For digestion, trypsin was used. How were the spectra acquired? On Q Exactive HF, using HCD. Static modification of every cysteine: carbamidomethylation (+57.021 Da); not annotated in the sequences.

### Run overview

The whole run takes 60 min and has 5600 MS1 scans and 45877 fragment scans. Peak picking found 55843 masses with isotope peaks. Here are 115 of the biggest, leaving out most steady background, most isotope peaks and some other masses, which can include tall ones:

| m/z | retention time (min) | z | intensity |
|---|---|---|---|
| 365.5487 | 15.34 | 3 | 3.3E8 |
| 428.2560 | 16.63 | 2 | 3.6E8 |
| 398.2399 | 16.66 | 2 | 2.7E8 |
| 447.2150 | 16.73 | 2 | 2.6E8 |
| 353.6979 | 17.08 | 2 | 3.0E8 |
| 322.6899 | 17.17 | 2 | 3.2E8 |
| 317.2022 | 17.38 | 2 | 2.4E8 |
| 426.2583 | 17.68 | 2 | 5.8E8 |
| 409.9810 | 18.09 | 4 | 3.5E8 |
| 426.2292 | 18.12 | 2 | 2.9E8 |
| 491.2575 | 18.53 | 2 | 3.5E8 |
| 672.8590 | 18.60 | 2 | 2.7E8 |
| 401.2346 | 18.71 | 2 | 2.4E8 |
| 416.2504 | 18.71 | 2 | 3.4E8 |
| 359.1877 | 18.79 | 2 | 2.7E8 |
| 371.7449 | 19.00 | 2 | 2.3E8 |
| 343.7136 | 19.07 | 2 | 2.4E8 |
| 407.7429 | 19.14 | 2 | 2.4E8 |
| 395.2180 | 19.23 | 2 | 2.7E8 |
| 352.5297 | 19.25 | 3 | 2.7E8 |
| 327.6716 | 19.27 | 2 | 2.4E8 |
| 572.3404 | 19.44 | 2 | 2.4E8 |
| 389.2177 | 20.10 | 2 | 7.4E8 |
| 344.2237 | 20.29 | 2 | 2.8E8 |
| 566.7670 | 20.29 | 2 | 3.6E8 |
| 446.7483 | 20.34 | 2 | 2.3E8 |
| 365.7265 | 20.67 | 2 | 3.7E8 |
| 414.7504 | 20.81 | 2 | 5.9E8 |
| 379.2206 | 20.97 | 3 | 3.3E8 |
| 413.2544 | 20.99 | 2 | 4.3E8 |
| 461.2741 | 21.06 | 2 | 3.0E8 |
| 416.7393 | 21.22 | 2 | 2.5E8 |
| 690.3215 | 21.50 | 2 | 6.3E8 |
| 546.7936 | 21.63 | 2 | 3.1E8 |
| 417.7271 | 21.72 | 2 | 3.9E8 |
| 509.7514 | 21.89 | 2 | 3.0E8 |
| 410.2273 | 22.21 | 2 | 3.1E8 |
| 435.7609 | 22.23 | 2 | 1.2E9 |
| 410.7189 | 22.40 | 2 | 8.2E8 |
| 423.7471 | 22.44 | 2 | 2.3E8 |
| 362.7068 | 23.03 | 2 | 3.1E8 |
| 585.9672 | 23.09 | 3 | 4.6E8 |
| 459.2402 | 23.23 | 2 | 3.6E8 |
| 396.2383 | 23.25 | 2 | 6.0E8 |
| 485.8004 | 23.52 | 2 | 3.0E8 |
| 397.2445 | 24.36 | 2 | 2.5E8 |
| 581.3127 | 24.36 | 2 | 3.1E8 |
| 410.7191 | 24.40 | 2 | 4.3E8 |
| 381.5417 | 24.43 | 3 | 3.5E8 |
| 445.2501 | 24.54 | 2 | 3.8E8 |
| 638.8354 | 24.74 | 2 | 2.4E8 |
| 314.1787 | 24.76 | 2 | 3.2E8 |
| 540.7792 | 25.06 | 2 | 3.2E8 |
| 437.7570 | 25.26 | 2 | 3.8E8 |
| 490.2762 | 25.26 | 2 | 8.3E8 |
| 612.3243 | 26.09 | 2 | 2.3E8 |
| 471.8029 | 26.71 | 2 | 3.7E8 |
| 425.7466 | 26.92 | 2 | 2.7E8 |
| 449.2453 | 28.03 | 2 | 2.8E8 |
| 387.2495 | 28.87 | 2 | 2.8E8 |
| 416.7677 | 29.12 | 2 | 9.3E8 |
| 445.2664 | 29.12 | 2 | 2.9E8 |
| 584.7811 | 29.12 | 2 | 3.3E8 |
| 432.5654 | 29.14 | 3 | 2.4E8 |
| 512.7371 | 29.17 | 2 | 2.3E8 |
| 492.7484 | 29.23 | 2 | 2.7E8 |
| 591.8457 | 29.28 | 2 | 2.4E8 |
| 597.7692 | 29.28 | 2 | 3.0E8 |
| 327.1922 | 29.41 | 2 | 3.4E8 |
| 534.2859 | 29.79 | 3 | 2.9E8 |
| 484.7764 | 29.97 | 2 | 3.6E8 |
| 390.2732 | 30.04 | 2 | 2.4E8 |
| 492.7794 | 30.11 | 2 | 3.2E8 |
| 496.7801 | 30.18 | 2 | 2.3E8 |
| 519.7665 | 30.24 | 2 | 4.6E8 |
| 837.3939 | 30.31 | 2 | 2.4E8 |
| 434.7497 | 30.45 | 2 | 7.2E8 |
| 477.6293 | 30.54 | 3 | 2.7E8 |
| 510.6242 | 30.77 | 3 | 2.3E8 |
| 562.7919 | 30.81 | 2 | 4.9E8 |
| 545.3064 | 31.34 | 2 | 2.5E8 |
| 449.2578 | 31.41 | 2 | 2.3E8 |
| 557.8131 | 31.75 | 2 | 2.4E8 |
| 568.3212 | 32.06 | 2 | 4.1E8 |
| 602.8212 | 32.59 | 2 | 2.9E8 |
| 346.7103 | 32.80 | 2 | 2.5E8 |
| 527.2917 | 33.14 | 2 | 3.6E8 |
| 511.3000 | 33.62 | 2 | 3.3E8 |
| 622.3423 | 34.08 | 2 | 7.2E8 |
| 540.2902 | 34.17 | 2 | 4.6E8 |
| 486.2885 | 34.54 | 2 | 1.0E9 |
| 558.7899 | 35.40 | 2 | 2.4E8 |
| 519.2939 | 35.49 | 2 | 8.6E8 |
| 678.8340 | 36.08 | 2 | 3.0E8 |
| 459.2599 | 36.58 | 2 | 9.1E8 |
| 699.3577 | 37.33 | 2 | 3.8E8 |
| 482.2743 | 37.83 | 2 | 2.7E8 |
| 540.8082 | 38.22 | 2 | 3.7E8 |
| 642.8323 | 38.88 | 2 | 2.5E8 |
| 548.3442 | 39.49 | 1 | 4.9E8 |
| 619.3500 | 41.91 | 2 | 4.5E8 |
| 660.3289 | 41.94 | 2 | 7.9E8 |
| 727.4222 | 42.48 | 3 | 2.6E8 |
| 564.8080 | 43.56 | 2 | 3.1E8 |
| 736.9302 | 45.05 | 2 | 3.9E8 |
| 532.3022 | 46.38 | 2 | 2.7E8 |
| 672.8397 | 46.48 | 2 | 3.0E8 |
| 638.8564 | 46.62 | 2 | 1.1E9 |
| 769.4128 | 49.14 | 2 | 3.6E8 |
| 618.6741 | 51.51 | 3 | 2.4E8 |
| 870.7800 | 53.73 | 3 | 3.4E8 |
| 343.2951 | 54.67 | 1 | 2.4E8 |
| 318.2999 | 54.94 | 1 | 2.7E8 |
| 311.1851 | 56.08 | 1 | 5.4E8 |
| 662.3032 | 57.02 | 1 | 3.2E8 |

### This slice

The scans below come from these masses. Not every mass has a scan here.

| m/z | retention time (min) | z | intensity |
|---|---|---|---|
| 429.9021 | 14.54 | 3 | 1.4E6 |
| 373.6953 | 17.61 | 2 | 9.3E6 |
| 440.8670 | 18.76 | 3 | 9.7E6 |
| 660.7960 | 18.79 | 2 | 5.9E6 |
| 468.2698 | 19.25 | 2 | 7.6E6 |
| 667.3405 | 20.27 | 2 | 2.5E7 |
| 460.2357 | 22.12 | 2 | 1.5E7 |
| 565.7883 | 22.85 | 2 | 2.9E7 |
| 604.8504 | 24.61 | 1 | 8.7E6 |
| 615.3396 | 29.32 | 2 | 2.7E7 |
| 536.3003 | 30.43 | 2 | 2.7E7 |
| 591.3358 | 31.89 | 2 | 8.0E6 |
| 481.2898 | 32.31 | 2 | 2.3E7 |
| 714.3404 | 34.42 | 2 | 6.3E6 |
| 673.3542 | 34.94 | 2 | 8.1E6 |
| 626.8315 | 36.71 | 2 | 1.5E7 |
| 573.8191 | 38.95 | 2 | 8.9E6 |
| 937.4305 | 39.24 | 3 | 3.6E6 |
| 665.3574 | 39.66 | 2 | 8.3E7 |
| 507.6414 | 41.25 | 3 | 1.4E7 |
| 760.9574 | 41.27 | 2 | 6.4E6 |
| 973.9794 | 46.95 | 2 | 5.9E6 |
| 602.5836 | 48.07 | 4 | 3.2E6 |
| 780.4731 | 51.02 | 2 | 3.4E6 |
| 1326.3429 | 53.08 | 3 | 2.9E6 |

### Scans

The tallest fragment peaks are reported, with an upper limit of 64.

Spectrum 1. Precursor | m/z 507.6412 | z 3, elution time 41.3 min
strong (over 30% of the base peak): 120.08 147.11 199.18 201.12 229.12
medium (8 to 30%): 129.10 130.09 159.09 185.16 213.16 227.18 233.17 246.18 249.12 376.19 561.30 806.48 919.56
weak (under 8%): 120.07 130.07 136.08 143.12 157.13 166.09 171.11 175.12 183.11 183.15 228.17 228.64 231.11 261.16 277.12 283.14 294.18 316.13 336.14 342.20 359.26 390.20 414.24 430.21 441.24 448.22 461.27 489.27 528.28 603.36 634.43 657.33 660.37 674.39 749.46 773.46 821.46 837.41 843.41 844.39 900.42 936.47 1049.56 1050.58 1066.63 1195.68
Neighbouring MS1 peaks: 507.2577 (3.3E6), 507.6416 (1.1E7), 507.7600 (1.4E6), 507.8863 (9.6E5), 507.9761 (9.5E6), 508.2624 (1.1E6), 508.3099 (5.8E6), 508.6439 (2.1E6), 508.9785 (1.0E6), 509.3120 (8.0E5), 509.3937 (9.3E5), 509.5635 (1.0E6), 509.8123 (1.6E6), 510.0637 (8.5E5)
Top candidate: IIVEFLGDKFLVK (firm)
Explained peaks:
120.08,imm F
129.10,y1-H2O+
130.09,y1-NH3+
143.12,internal-LG-CO
147.11,y1+
171.11,internal-LG
185.16,internal-IV-CO
199.18,a2+
201.12,internal-VE-CO
213.16,internal-IV
227.18,b2+
229.12,internal-VE
233.17,internal-FL-CO
246.18,y2+
249.12,internal-EF-CO
261.16,internal-FL
277.12,internal-EF
342.20,internal-IVE
359.26,y3+
376.19,internal-VEF
390.20,internal-EFL
414.24,internal-LGDK
448.22,internal-GDKF
634.43,y5+
749.46,y6+
806.48,y7+
919.56,y8+
1066.63,y9+
1195.68,y10+

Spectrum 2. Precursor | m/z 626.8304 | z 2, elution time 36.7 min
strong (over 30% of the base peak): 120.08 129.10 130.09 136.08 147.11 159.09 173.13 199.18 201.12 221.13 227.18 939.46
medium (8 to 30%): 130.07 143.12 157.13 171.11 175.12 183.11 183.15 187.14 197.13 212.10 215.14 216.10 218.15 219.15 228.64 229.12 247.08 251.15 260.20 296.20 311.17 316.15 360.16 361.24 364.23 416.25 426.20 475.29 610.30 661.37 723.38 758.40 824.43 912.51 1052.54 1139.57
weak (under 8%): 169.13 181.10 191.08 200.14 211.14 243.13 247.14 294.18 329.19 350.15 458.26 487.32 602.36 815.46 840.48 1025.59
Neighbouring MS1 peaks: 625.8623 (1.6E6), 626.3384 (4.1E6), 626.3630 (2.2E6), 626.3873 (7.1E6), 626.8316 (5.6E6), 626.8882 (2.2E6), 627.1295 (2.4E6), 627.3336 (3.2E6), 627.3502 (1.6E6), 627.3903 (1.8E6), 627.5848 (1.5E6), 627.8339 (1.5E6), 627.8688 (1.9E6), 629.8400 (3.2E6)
Top candidate: ISLDYWNTLK (firm)
Explained peaks:
129.10,y1-H2O+
130.09,y1-NH3+
136.08,imm Y
147.11,y1+
159.09,imm W
173.13,a2+
183.11,b2-H2O+
187.14,internal-TL-CO
197.13,internal-TL-H2O
201.12,b2+
215.14,internal-TL
216.10,internal-NT
229.12,internal-LD
260.20,y2+
296.20,b3-H2O+
316.15,internal-SLD
350.15,internal-YW
361.24,y3+
458.26,y4-NH3+
475.29,y4+
661.37,y5+
824.43,y6+
939.46,y7+
1052.54,y8+
1139.57,y9+

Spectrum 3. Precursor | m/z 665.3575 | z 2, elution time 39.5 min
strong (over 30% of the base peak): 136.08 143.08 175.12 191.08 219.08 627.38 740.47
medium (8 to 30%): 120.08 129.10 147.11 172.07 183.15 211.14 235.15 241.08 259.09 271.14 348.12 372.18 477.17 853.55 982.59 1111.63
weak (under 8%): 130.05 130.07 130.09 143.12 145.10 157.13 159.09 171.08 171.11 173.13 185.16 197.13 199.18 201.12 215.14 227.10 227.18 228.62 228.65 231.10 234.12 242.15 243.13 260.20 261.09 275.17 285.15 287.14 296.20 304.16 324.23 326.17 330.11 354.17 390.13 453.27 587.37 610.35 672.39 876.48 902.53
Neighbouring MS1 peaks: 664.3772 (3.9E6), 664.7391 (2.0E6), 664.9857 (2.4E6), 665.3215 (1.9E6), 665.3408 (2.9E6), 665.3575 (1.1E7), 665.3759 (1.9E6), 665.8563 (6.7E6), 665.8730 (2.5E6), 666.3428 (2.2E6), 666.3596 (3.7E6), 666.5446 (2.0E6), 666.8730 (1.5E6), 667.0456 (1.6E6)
Top candidate: SMEELLPIIER (firm)
Explained peaks:
175.12,y1+
183.15,internal-LP-CO
191.08,a2+
199.18,internal-LL-CO
211.14,internal-LP
215.14,internal-EL-CO
219.08,b2+
227.18,internal-LL
231.10,internal-EE-CO
241.08,internal-EE-H2O
243.13,internal-EL
259.09,internal-EE
261.09,internal-ME
304.16,y2+
324.23,internal-LLP
330.11,b3-H2O+
348.12,b3+
354.17,internal-EEL-H2O
372.18,internal-EEL
390.13,internal-MEE
453.27,internal-ELLP
477.17,b4+
610.35,y5-NH3+
627.38,y5+
740.47,y6+
853.55,y7+
982.59,y8+
1111.63,y9+

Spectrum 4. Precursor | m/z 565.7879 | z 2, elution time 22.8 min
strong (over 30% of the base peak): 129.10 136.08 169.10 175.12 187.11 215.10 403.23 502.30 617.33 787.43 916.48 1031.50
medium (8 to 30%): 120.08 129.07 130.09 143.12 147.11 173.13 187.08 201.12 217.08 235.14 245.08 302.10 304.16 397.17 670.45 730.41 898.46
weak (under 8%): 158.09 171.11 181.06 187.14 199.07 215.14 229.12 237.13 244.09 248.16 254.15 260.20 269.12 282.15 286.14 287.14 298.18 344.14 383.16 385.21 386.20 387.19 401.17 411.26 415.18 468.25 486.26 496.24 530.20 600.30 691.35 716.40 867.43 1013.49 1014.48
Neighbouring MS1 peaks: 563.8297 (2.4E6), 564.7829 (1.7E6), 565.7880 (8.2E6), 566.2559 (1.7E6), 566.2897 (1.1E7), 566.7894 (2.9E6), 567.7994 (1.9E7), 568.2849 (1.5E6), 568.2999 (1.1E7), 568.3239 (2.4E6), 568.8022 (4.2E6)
Top candidate: VDEGLDVVER (firm)
Explained peaks:
143.12,internal-GL-CO
158.09,y1-NH3+
171.11,internal-GL
175.12,y1+
187.11,a2+
201.12,internal-LD-CO
215.10,b2+
217.08,internal-DE-CO
229.12,internal-LD
245.08,internal-DE
286.14,internal-GLD
287.14,y2-NH3+
302.10,internal-DEG
304.16,y2+
344.14,b3+
383.16,b4-H2O+
385.21,y7-H2O++
386.20,y3-NH3+
401.17,b4+
403.23,y3+
415.18,internal-DEGL
496.24,b5-H2O+
502.30,y4+
600.30,y5-NH3+
617.33,y5+
730.41,y6+
787.43,y7+
898.46,y8-H2O+
916.48,y8+
1013.49,y9-H2O+
1014.48,y9-NH3+
1031.50,y9+

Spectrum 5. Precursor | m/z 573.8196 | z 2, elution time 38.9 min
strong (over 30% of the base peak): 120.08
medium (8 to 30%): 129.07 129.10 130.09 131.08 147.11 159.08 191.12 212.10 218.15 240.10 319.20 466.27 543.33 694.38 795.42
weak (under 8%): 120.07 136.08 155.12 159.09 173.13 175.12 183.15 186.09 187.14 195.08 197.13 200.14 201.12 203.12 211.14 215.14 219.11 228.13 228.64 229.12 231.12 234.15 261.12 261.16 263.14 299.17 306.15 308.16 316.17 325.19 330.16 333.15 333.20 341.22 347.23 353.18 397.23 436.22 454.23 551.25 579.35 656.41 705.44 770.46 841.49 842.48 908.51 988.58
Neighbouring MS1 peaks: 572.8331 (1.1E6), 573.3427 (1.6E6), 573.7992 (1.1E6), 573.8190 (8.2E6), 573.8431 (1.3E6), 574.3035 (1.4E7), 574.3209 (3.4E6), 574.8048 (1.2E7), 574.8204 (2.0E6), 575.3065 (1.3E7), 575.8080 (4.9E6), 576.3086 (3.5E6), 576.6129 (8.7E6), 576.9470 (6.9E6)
Top candidate: SAFANLPLWK (firm)
Explained peaks:
120.08,imm F
129.10,y1-H2O+
130.09,y1-NH3+
131.08,a2+
147.11,y1+
159.08,b2+
159.09,imm W
183.15,internal-LP-CO
186.09,internal-AN
191.12,internal-AF-CO
200.14,internal-NL-CO
211.14,internal-LP
219.11,internal-AF
228.13,internal-NL
299.17,internal-ANL
306.15,b3+
316.17,y2-NH3+
325.19,internal-NLP
333.15,internal-FAN
333.20,y2+
397.23,internal-PLW
543.33,y4+
656.41,y5+
770.46,y6+
841.49,y7+
988.58,y8+

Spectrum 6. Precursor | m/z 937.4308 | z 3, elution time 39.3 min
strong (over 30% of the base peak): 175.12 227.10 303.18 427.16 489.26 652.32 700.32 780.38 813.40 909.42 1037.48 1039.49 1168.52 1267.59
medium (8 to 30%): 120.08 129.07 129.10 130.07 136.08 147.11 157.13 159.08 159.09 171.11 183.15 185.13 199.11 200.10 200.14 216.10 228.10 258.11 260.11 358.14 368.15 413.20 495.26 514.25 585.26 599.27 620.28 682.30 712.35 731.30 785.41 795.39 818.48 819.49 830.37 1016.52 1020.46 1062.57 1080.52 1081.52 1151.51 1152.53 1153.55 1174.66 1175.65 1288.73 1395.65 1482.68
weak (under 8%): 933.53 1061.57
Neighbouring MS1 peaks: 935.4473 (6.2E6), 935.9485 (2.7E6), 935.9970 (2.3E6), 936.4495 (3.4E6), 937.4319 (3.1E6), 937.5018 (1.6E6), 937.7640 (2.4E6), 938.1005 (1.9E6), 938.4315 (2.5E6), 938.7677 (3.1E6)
Top candidate: TPLSDADIPEMSASQVMQEQYWQR (firm)
Explained peaks:
136.08,imm Y
159.08,internal-SA
159.09,imm W
171.11,a2+
175.12,y1+
199.11,b2+
216.10,internal-SQ
227.10,internal-PE
258.11,internal-QE
260.11,internal-MQ
303.18,y2+
489.26,y3+
514.25,b5+
599.27,internal-PLSDAD
652.32,y4+
682.30,b7-H2O+
700.32,b7+
780.38,y5+
785.41,a8+
795.39,b8-H2O+
813.40,b8+
909.42,y6+
1020.46,y7-NH3+
1037.48,y7+
1039.49,b10+
1152.53,b11-H2O+
1168.52,y8+
1267.59,y9+
1395.65,y10+
1482.68,y11+
Probably mixed in: AGAEGAQIIENPILSNFK/2 at m/z 936.50, with b2+ 129.07, y1+ 147.11, b3+ 200.10, y4+ 495.26, b7+ 585.26, y7+ 818.48, y9+ 1061.57

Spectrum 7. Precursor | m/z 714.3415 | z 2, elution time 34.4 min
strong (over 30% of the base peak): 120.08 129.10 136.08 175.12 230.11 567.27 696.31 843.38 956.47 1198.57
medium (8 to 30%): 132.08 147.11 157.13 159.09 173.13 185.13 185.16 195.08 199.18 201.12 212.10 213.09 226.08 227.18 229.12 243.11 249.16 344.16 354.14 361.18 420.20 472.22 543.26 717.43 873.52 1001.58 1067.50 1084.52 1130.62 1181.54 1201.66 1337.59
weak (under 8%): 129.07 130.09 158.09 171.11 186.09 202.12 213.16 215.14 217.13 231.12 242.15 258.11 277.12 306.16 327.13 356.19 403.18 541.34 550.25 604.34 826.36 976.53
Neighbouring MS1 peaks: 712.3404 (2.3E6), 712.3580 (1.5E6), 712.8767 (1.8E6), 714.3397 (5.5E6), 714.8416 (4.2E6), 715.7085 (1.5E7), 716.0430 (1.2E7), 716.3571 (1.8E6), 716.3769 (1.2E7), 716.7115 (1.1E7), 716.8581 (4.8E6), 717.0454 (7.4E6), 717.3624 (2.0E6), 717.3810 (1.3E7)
Top candidate: TQNQLFEFNMR (firm)
Explained peaks:
120.08,imm F
158.09,y1-NH3+
175.12,y1+
202.12,a2+
212.10,b2-H2O+
213.09,b2-NH3+
230.11,b2+
242.15,internal-QL
243.11,internal-QN
277.12,internal-FE
306.16,y2+
327.13,b3-NH3+
344.16,b3+
356.19,internal-NQL
403.18,y3-NH3+
420.20,y3+
472.22,b4+
550.25,y4-NH3+
567.27,y4+
696.31,y5+
826.36,y6-NH3+
843.38,y6+
956.47,y7+
1067.50,y8-NH3+
1084.52,y8+
1181.54,y9-NH3+
1198.57,y9+

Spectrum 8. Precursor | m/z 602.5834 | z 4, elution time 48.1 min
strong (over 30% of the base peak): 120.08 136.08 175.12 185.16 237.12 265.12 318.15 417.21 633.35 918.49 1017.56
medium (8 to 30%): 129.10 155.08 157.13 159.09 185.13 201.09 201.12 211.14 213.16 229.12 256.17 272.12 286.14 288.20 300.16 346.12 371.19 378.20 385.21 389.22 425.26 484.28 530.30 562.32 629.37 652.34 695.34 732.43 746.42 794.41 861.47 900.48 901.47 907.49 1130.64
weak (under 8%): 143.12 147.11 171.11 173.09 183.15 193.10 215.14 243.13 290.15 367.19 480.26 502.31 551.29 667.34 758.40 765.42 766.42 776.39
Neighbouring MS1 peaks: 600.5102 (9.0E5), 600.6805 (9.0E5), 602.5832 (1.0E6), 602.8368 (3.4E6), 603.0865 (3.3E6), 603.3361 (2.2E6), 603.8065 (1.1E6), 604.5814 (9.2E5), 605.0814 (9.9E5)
Top candidate: TYLPGYVLVEAALVGEVAHHLR (firm)
Explained peaks:
136.08,imm Y
143.12,internal-VA-CO
155.08,internal-PG
157.13,internal-AL-CO
171.11,internal-VA
173.09,internal-EA-CO
175.12,y1+
183.15,internal-LP-CO
185.13,internal-AL
185.16,internal-VL-CO
201.09,internal-EA
201.12,internal-VE-CO
211.14,internal-LP
213.16,internal-VL
229.12,internal-VE
237.12,a2+
256.17,internal-AAL
265.12,b2+
272.12,internal-EAA
286.14,internal-VGE
288.20,y2+
300.16,internal-VEA
318.15,internal-PGY
371.19,internal-VEAA
378.20,b3+
385.21,internal-EAAL
417.21,internal-PGYV
425.26,y3+
530.30,internal-PGYVL
562.32,y4+
629.37,internal-PGYVLV
633.35,y5+
667.34,a6+
695.34,b6+
732.43,y6+
766.42,a7+
776.39,b7-H2O+
794.41,b7+
861.47,y7+
900.48,y8-H2O+
907.49,b8+
918.49,y8+
1017.56,y9+
1130.64,y10+

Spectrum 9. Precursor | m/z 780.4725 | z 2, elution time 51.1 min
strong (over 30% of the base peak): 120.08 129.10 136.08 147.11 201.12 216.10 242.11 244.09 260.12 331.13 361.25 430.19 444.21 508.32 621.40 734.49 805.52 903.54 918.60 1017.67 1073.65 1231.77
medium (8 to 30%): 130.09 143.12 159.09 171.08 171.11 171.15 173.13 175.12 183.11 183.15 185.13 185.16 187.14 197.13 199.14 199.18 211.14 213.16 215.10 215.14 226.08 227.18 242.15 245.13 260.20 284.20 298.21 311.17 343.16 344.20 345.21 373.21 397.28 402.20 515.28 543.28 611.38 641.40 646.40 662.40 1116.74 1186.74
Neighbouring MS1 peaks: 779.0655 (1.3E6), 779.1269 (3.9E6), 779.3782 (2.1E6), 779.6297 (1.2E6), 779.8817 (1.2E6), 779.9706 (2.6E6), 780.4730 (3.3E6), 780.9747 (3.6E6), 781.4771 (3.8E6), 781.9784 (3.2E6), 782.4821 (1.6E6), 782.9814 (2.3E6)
Top candidate: ISQDVVLALLFTLK (firm)
Explained peaks:
120.08,imm F
129.10,y1-H2O+
130.09,y1-NH3+
147.11,y1+
171.15,internal-VV-CO
173.13,a2+
183.11,b2-H2O+
185.13,internal-LA
185.16,internal-VL-CO
187.14,internal-TL-CO
197.13,internal-TL-H2O
199.14,internal-VV
199.18,internal-LL-CO
201.12,b2+
213.16,internal-VL
215.10,internal-DV
215.14,internal-TL
216.10,internal-SQ
227.18,internal-LL
244.09,internal-QD
260.20,y2+
284.20,internal-VLA
298.21,internal-LAL
311.17,b3-H2O+
331.13,internal-SQD
343.16,internal-QDV
361.25,y3+
397.28,internal-VLAL
444.21,b4+
508.32,y4+
515.28,a5+
543.28,b5+
621.40,y5+
734.49,y6+
805.52,y7+
918.60,y8+
1017.67,y9+
1116.74,y10+
1231.77,y11+

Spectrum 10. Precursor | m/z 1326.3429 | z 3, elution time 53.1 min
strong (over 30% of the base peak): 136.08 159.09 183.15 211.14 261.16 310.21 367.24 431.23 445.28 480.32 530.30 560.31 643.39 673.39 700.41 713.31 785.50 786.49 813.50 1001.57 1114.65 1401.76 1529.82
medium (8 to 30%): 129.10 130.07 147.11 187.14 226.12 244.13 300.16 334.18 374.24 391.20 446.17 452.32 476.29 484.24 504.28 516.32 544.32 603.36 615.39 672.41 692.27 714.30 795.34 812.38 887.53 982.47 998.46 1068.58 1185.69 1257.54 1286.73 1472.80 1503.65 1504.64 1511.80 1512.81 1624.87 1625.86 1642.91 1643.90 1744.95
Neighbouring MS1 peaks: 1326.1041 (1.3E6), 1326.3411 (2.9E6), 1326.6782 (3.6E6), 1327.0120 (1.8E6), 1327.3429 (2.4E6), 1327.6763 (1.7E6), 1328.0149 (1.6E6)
Top candidate: YGIPIVGLPGTIDNDVWGSDYTIGADTALNTILDAINK via the M+1 peak (good); YGIPIVGLPGTIDN(deam)DVWGSDYTIGADTALNTILDAINK (speculative)
Explained peaks (first sequence):
129.10,y1-H2O+
136.08,imm Y
147.11,y1+
159.09,imm W
183.15,internal-IP-CO
211.14,internal-IP
244.13,y2-NH3+
261.16,y2+
300.16,internal-LDA
310.21,internal-PIV
334.18,b3+
367.24,internal-PIVG
374.24,y3+
431.23,b4+
445.28,y4+
446.17,internal-WGSD
480.32,internal-PIVGL
484.24,internal-PGTID
516.32,a5+
544.32,b5+
560.31,y5+
615.39,a6+
643.39,b6+
672.41,a7+
673.39,y6+
700.41,b7+
887.53,y8+
1001.57,y9+
1114.65,y10+
1185.69,y11+
1286.73,y12+
1401.76,y13+
1472.80,y14+
1511.80,y15-H2O+
1512.81,y15-NH3+
1529.82,y15+
1624.87,b16+
1625.86,y16-NH3+
1642.91,y16+
1643.90,y16+ M+1

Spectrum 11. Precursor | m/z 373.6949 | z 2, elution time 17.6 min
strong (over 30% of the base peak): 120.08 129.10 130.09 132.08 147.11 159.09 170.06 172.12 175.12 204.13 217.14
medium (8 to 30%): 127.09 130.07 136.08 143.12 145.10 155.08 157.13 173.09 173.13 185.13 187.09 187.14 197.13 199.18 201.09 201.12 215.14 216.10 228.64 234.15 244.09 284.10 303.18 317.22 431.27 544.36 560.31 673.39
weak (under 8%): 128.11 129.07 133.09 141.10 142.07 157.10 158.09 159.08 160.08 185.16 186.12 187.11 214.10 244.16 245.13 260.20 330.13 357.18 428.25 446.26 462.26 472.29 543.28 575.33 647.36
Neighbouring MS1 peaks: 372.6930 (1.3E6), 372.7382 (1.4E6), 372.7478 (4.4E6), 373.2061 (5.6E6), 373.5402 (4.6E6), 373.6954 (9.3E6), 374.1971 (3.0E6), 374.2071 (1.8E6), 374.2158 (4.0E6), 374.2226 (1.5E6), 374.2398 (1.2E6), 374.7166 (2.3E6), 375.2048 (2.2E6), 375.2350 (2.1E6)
Top candidate: no peptide assigned

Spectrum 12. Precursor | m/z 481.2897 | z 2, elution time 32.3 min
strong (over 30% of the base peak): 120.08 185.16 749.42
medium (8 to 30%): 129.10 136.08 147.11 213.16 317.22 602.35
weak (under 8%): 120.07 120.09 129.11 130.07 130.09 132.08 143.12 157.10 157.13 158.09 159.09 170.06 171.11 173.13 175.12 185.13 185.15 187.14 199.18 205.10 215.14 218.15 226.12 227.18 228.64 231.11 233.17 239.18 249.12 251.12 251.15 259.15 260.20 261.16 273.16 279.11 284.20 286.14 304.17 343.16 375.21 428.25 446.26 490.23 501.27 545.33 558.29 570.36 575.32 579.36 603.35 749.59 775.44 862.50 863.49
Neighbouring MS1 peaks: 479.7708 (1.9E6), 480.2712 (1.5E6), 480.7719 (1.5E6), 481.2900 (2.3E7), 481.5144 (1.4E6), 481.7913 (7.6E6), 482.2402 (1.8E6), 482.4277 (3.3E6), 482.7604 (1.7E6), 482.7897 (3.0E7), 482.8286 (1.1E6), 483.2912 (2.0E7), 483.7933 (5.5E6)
Top candidate: VIFGVEGLK (firm)
Explained peaks:
120.08,imm F
129.10,y1-H2O+
130.09,y1-NH3+
143.12,internal-GL-CO
147.11,y1+
157.10,internal-GV
171.11,internal-GL
185.16,a2+
205.10,internal-FG
213.16,b2+
233.17,internal-IF-CO
260.20,y2+
261.16,internal-IF
286.14,internal-GVE
304.17,internal-FGV
317.22,y3+
343.16,internal-GVEG
375.21,y7++
428.25,y4-H2O+
446.26,y4+
545.33,y5+
602.35,y6+
749.42,y7+
862.50,y8+

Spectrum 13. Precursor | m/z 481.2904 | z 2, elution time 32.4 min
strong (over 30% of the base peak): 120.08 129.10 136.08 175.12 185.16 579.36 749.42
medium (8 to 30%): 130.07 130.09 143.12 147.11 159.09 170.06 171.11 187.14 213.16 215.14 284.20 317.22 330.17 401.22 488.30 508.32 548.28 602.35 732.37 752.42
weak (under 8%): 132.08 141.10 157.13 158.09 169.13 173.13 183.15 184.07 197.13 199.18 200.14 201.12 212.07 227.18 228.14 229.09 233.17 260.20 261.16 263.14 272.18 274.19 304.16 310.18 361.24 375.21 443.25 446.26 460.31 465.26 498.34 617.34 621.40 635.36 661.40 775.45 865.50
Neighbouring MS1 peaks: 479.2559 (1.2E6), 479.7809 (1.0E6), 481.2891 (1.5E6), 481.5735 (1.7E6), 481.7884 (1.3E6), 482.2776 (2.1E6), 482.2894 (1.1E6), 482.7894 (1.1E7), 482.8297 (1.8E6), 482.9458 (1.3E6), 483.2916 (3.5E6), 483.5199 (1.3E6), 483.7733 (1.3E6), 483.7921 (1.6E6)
Same precursor as scan 12 and at about the same time. Recurring here: scan 12's b2+, y1+, y2+, y3+, y4+, y6+, y7+ and y7++.
Top candidate: VIFGVEGLK (firm)
Explained peaks:
120.08,imm F
129.10,y1-H2O+
130.09,y1-NH3+
147.11,y1+
185.16,a2+
213.16,b2+
260.20,y2+
304.16,internal-FGV
317.22,y3+
375.21,y7++
446.26,y4+
602.35,y6+
749.42,y7+

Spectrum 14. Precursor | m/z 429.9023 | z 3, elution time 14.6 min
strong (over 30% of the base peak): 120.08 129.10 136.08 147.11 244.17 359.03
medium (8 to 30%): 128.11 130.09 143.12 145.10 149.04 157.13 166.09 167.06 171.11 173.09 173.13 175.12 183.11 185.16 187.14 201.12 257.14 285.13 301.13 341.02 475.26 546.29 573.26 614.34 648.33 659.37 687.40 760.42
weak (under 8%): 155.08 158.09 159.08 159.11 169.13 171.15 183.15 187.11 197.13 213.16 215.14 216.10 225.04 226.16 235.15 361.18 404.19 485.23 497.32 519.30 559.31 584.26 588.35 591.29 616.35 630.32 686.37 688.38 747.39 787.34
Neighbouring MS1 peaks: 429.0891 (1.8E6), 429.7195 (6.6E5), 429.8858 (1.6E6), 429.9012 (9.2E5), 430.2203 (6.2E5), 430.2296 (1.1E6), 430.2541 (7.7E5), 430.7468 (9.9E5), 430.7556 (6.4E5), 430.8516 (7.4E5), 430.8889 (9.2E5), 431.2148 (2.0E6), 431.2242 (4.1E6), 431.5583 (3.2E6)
Top candidate: KPSVFEIQDPK (tentative); WMAPKKAGDGVK (speculative)
Explained peaks (first sequence):
120.08,imm F
129.10,y1-H2O+
130.09,y1-NH3+
147.11,y1+
226.16,b2+
244.17,y2+

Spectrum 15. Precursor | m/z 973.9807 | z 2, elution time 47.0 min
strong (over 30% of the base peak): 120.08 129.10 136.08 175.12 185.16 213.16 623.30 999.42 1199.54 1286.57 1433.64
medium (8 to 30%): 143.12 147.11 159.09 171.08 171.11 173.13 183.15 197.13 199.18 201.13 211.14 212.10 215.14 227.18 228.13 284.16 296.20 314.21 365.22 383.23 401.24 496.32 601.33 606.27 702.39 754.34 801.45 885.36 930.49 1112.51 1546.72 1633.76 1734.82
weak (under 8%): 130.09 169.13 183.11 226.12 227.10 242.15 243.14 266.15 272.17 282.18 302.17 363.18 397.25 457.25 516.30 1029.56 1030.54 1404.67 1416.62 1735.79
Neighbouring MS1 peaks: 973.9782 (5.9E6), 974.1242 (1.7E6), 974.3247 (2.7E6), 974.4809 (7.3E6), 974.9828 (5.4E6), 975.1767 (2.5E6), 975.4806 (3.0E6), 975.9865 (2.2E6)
Top candidate: VLTSIFSSLNMMPYGMR (firm)
Explained peaks:
120.08,imm F
136.08,imm Y
173.13,internal-SI-CO
175.12,y1+
183.11,internal-SI-H2O
185.16,a2+
197.13,internal-LT-H2O
201.13,internal-SI
213.16,b2+
215.14,internal-LT
228.13,internal-LN
284.16,internal-LTS-H2O
296.20,b3-H2O+
302.17,internal-LTS
314.21,b3+
363.18,y3+
383.23,b4-H2O+
401.24,b4+
496.32,b5-H2O+
606.27,y5-NH3+
623.30,y5+
754.34,y6+
999.42,y8+
1112.51,y9+
1199.54,y10+
1286.57,y11+
1416.62,y12-NH3+
1433.64,y12+
1546.72,y13+
1633.76,y14+
1734.82,y15+

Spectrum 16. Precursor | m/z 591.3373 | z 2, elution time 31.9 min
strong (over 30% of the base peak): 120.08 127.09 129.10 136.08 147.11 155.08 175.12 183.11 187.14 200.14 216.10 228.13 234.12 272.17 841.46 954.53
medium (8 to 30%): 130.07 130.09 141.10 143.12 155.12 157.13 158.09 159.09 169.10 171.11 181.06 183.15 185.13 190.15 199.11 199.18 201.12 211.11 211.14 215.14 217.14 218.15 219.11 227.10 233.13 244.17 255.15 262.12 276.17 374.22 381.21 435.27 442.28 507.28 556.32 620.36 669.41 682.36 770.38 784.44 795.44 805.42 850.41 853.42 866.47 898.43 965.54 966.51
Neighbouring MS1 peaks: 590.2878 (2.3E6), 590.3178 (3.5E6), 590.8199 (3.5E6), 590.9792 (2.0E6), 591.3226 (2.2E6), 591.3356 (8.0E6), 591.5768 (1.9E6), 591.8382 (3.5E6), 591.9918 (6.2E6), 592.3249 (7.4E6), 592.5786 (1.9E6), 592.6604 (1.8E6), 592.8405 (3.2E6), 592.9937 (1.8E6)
Top candidate: LNLGDINGIPR (firm)
Explained peaks:
158.09,y1-NH3+
175.12,y1+
200.14,a2+
211.11,b2-NH3+
228.13,b2+
255.15,y2-NH3+
272.17,y2+
381.21,b4-NH3+
442.28,y4+
556.32,y5+
669.41,y6+
784.44,y7+
841.46,y8+
954.53,y9+

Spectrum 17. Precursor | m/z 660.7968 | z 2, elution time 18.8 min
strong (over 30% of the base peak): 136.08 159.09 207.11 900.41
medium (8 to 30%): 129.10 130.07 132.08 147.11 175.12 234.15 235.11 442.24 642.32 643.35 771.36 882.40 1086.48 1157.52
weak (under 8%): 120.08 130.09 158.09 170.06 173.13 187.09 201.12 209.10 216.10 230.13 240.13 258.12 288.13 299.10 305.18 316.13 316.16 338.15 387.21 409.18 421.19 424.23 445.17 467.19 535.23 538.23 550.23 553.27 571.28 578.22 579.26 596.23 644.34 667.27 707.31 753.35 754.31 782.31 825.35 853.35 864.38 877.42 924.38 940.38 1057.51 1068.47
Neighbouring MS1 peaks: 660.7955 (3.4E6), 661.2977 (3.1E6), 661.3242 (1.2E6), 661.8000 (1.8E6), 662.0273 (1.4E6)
Top candidate: YAWEEAEHASK (firm)
Explained peaks:
129.10,y1-H2O+
130.09,y1-NH3+
136.08,imm Y
147.11,y1+
159.09,imm W
207.11,a2+
209.10,internal-HA
234.15,y2+
235.11,b2+
288.13,internal-WE-CO
305.18,y3+
316.13,internal-WE
338.15,internal-AEH
409.18,internal-AEHA
421.19,b3+
424.23,y4-H2O+
442.24,y4+
445.17,internal-WEE
467.19,internal-EAEH
535.23,y9-NH3++
550.23,b4+
553.27,y5-H2O+
571.28,y5+
642.32,y6+
753.35,y7-H2O+
771.36,y7+
882.40,y8-H2O+
900.41,y8+
1068.47,y9-H2O+
1086.48,y9+
1157.52,y10+

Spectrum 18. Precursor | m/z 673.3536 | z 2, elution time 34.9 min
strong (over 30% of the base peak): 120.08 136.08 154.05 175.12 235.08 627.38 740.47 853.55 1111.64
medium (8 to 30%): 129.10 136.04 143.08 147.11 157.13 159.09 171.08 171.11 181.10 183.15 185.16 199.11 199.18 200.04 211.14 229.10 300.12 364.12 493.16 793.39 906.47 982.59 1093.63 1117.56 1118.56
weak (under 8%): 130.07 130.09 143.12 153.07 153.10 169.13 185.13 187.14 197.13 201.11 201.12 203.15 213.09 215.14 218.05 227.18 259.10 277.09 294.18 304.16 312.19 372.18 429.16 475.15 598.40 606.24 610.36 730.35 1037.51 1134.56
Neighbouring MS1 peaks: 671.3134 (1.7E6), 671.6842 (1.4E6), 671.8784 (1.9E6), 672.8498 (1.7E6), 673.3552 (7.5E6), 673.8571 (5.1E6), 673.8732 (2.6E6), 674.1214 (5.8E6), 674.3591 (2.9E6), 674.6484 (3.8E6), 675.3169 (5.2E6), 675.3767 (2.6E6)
Compared with scan 3, this peptide measures about 15.99 Da heavier. Recurring here: scan 3's y1+, y2+, y5+, y6+, y7+, y8+ and y9+. Moved by the same mass: scan 3's b2+ to 235.08, b3+ to 364.12, b4+ to 493.16.
Top candidate: SM(ox)EELLPIIER (firm)
Explained peaks:
171.08,b2-CH4SO+
175.12,y1+
183.15,internal-LP-CO
199.18,internal-LL-CO
211.14,internal-LP
227.18,internal-LL
235.08,b2+
277.09,internal-M(ox)E
300.12,b3-CH4SO+
304.16,y2+
364.12,b3+
372.18,internal-EEL
429.16,b4-CH4SO+
475.15,b4-H2O+
493.16,b4+
606.24,b5+
610.36,y5-NH3+
627.38,y5+
740.47,y6+
853.55,y7+
982.59,y8+
1093.63,y9-H2O+
1111.64,y9+

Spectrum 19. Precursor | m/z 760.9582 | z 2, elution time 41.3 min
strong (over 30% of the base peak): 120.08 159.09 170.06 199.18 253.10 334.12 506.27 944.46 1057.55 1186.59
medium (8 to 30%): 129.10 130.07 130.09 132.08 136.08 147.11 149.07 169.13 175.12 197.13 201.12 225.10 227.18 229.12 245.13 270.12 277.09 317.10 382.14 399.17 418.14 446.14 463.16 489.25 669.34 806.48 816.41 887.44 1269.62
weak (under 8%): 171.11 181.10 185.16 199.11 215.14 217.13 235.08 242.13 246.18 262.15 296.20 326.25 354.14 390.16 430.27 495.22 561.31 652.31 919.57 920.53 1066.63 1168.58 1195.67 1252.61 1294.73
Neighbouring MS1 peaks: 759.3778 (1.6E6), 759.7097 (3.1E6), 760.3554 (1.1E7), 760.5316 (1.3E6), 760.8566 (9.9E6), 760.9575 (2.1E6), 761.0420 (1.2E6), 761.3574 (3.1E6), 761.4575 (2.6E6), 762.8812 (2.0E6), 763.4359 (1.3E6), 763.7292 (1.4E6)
Same neutral mass as scan 1, at another charge and at about the same time. Shared peaks include scan 1's b2+, y1+, y2+, y7+, y8+, y9+ and y10+.
Top candidate: IIVEFLGDKFLVK (good)
Explained peaks:
120.08,imm F
129.10,y1-H2O+
130.09,y1-NH3+
147.11,y1+
199.18,a2+
227.18,b2+
246.18,y2+
326.25,b3+
806.48,y7+
919.57,y8+
1066.63,y9+
1195.67,y10+
1294.73,y11+
Probably mixed in: WM(ox)ELGAFYPFSR/2 at m/z 760.35, with y1+ 175.12, y2+ 262.15, b2+ 334.12, b3+ 463.16, y4+ 506.27, y5+ 669.34, y6+ 816.41, y7+ 887.44, y8+ 944.46, y9+ 1057.55, y10+ 1186.59

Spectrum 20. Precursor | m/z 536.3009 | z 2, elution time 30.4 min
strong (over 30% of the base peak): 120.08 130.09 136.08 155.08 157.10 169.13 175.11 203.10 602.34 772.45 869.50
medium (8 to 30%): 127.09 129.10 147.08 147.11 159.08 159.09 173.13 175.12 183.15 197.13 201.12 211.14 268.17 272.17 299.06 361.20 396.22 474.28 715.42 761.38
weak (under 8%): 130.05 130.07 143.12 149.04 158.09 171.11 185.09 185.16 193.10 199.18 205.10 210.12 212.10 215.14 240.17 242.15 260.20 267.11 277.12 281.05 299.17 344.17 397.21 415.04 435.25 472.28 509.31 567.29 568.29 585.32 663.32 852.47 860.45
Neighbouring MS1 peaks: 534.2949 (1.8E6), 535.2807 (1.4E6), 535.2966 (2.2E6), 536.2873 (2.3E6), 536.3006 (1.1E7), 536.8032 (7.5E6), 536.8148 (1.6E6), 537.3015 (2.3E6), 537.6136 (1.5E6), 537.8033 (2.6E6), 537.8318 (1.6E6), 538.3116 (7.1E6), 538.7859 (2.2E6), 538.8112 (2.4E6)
Top candidate: TTPGIQIWR (firm)
Explained peaks:
158.09,y1-NH3+
159.09,imm W
175.11,a2+
185.09,b2-H2O+
203.10,b2+
268.17,internal-PGI
299.17,internal-GIQ
344.17,y2-NH3+
361.20,y2+
396.22,internal-PGIQ
435.25,y7++
474.28,y3+
509.31,internal-PGIQI
585.32,y4-NH3+
602.34,y4+
715.42,y5+
772.45,y6+
852.47,y7-NH3+
869.50,y7+

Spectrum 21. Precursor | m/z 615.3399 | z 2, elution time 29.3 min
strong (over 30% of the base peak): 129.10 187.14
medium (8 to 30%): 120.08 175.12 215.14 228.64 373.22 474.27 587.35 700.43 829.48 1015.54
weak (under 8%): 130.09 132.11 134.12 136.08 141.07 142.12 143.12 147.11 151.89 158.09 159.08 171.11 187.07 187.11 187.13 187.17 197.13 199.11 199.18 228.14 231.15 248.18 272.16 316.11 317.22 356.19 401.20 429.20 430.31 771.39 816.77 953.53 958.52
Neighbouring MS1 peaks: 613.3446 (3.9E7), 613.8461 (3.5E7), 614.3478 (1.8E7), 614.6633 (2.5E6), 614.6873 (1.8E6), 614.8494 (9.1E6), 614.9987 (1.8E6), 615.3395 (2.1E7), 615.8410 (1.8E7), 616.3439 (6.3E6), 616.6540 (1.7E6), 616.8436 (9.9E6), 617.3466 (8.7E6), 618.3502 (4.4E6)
Top candidate: TLGEELLTPTR (firm)
Explained peaks:
143.12,internal-LG-CO
158.09,y1-NH3+
159.08,internal-GE-CO
171.11,internal-LG
175.12,y1+
187.07,internal-GE
187.14,a2+
197.13,b2-H2O+
199.11,internal-TP
215.14,b2+
272.16,b3+
316.11,internal-GEE
356.19,y3-NH3+
373.22,y3+
401.20,b4+
429.20,internal-LGEE
474.27,y4+
587.35,y5+
700.43,y6+
829.48,y7+
958.52,y8+
1015.54,y9+

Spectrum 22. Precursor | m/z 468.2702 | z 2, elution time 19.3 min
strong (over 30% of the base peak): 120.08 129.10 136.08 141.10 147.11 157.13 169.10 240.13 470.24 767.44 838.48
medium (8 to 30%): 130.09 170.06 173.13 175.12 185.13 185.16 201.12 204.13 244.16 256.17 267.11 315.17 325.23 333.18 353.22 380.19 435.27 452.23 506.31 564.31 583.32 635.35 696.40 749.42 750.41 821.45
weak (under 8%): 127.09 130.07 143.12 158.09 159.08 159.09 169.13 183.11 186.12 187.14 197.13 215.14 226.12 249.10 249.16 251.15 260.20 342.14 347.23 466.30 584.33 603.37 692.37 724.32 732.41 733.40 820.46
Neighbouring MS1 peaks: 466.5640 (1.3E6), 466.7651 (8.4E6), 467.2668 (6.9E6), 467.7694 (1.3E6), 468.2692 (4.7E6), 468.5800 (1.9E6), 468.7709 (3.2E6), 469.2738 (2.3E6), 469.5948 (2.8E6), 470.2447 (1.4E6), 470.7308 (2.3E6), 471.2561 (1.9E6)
Top candidate: PAALIHEGK (firm)
Explained peaks:
129.10,y1-H2O+
130.09,y1-NH3+
141.10,a2+
147.11,y1+
157.13,internal-AL-CO
169.10,b2+
185.13,internal-AL
186.12,y2-H2O+
204.13,y2+
240.13,b3+
249.10,internal-HE-H2O
251.15,internal-IH
256.17,internal-AAL
267.11,internal-HE
315.17,y3-H2O+
325.23,a4+
333.18,y3+
353.22,b4+
380.19,internal-IHE
435.27,internal-ALIH
452.23,y4-H2O+
466.30,b5+
470.24,y4+
583.32,y5+
603.37,b6+
696.40,y6+
732.41,b7+
750.41,y7-NH3+
767.44,y7+
821.45,y8-NH3+
838.48,y8+

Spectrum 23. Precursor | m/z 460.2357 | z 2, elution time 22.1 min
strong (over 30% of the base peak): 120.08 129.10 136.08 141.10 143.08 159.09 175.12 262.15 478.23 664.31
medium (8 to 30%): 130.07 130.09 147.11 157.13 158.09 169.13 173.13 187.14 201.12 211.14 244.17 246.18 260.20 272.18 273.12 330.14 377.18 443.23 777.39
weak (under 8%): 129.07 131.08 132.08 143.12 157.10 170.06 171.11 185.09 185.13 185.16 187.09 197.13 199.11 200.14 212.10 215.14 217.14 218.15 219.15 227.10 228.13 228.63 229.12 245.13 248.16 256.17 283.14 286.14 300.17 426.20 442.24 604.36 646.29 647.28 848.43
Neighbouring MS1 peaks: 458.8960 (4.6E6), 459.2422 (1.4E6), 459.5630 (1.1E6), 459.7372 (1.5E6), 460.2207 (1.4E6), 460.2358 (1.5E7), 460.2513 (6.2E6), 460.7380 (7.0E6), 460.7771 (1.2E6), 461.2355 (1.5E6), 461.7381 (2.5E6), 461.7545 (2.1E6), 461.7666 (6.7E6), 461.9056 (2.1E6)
Top candidate: AALWTDSR (firm)
Explained peaks:
143.08,b2+
157.13,internal-AL-CO
158.09,y1-NH3+
159.09,imm W
175.12,y1+
185.13,internal-AL
245.13,y2-NH3+
256.17,b3+
262.15,y2+
272.18,internal-LW-CO
300.17,internal-LW
377.18,y3+
442.24,b4+
478.23,y4+
646.29,y5-H2O+
647.28,y5-NH3+
664.31,y5+
777.39,y6+
848.43,y7+

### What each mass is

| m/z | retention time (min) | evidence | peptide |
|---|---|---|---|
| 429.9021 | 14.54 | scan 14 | KPSVFEIQDPK (uncertain) |
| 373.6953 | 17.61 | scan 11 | not assigned |
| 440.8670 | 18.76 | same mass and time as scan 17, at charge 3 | YAWEEAEHASK |
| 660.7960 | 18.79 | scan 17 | YAWEEAEHASK |
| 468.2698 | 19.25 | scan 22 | PAALIHEGK |
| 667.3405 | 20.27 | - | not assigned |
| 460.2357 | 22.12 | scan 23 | AALWTDSR |
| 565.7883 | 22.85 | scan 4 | VDEGLDVVER |
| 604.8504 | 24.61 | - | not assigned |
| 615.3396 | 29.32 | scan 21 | TLGEELLTPTR |
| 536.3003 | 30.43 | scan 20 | TTPGIQIWR |
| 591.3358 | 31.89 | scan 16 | LNLGDINGIPR |
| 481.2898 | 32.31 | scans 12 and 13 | VIFGVEGLK |
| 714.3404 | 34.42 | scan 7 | TQNQLFEFNMR |
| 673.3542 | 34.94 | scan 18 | SM(ox)EELLPIIER |
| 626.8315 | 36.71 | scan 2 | ISLDYWNTLK |
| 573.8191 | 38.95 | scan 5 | SAFANLPLWK |
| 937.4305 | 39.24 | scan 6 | TPLSDADIPEMSASQVMQEQYWQR |
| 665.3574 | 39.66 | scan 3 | SMEELLPIIER |
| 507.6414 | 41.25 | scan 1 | IIVEFLGDKFLVK |
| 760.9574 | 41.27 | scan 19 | IIVEFLGDKFLVK |
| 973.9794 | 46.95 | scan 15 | VLTSIFSSLNMMPYGMR |
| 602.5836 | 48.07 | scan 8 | TYLPGYVLVEAALVGEVAHHLR |
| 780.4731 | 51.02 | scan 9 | ISQDVVLALLFTLK |
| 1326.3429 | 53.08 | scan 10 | YGIPIVGLPGTIDNDVWGSDYTIGADTALNTILDAINK via the M+1 peak |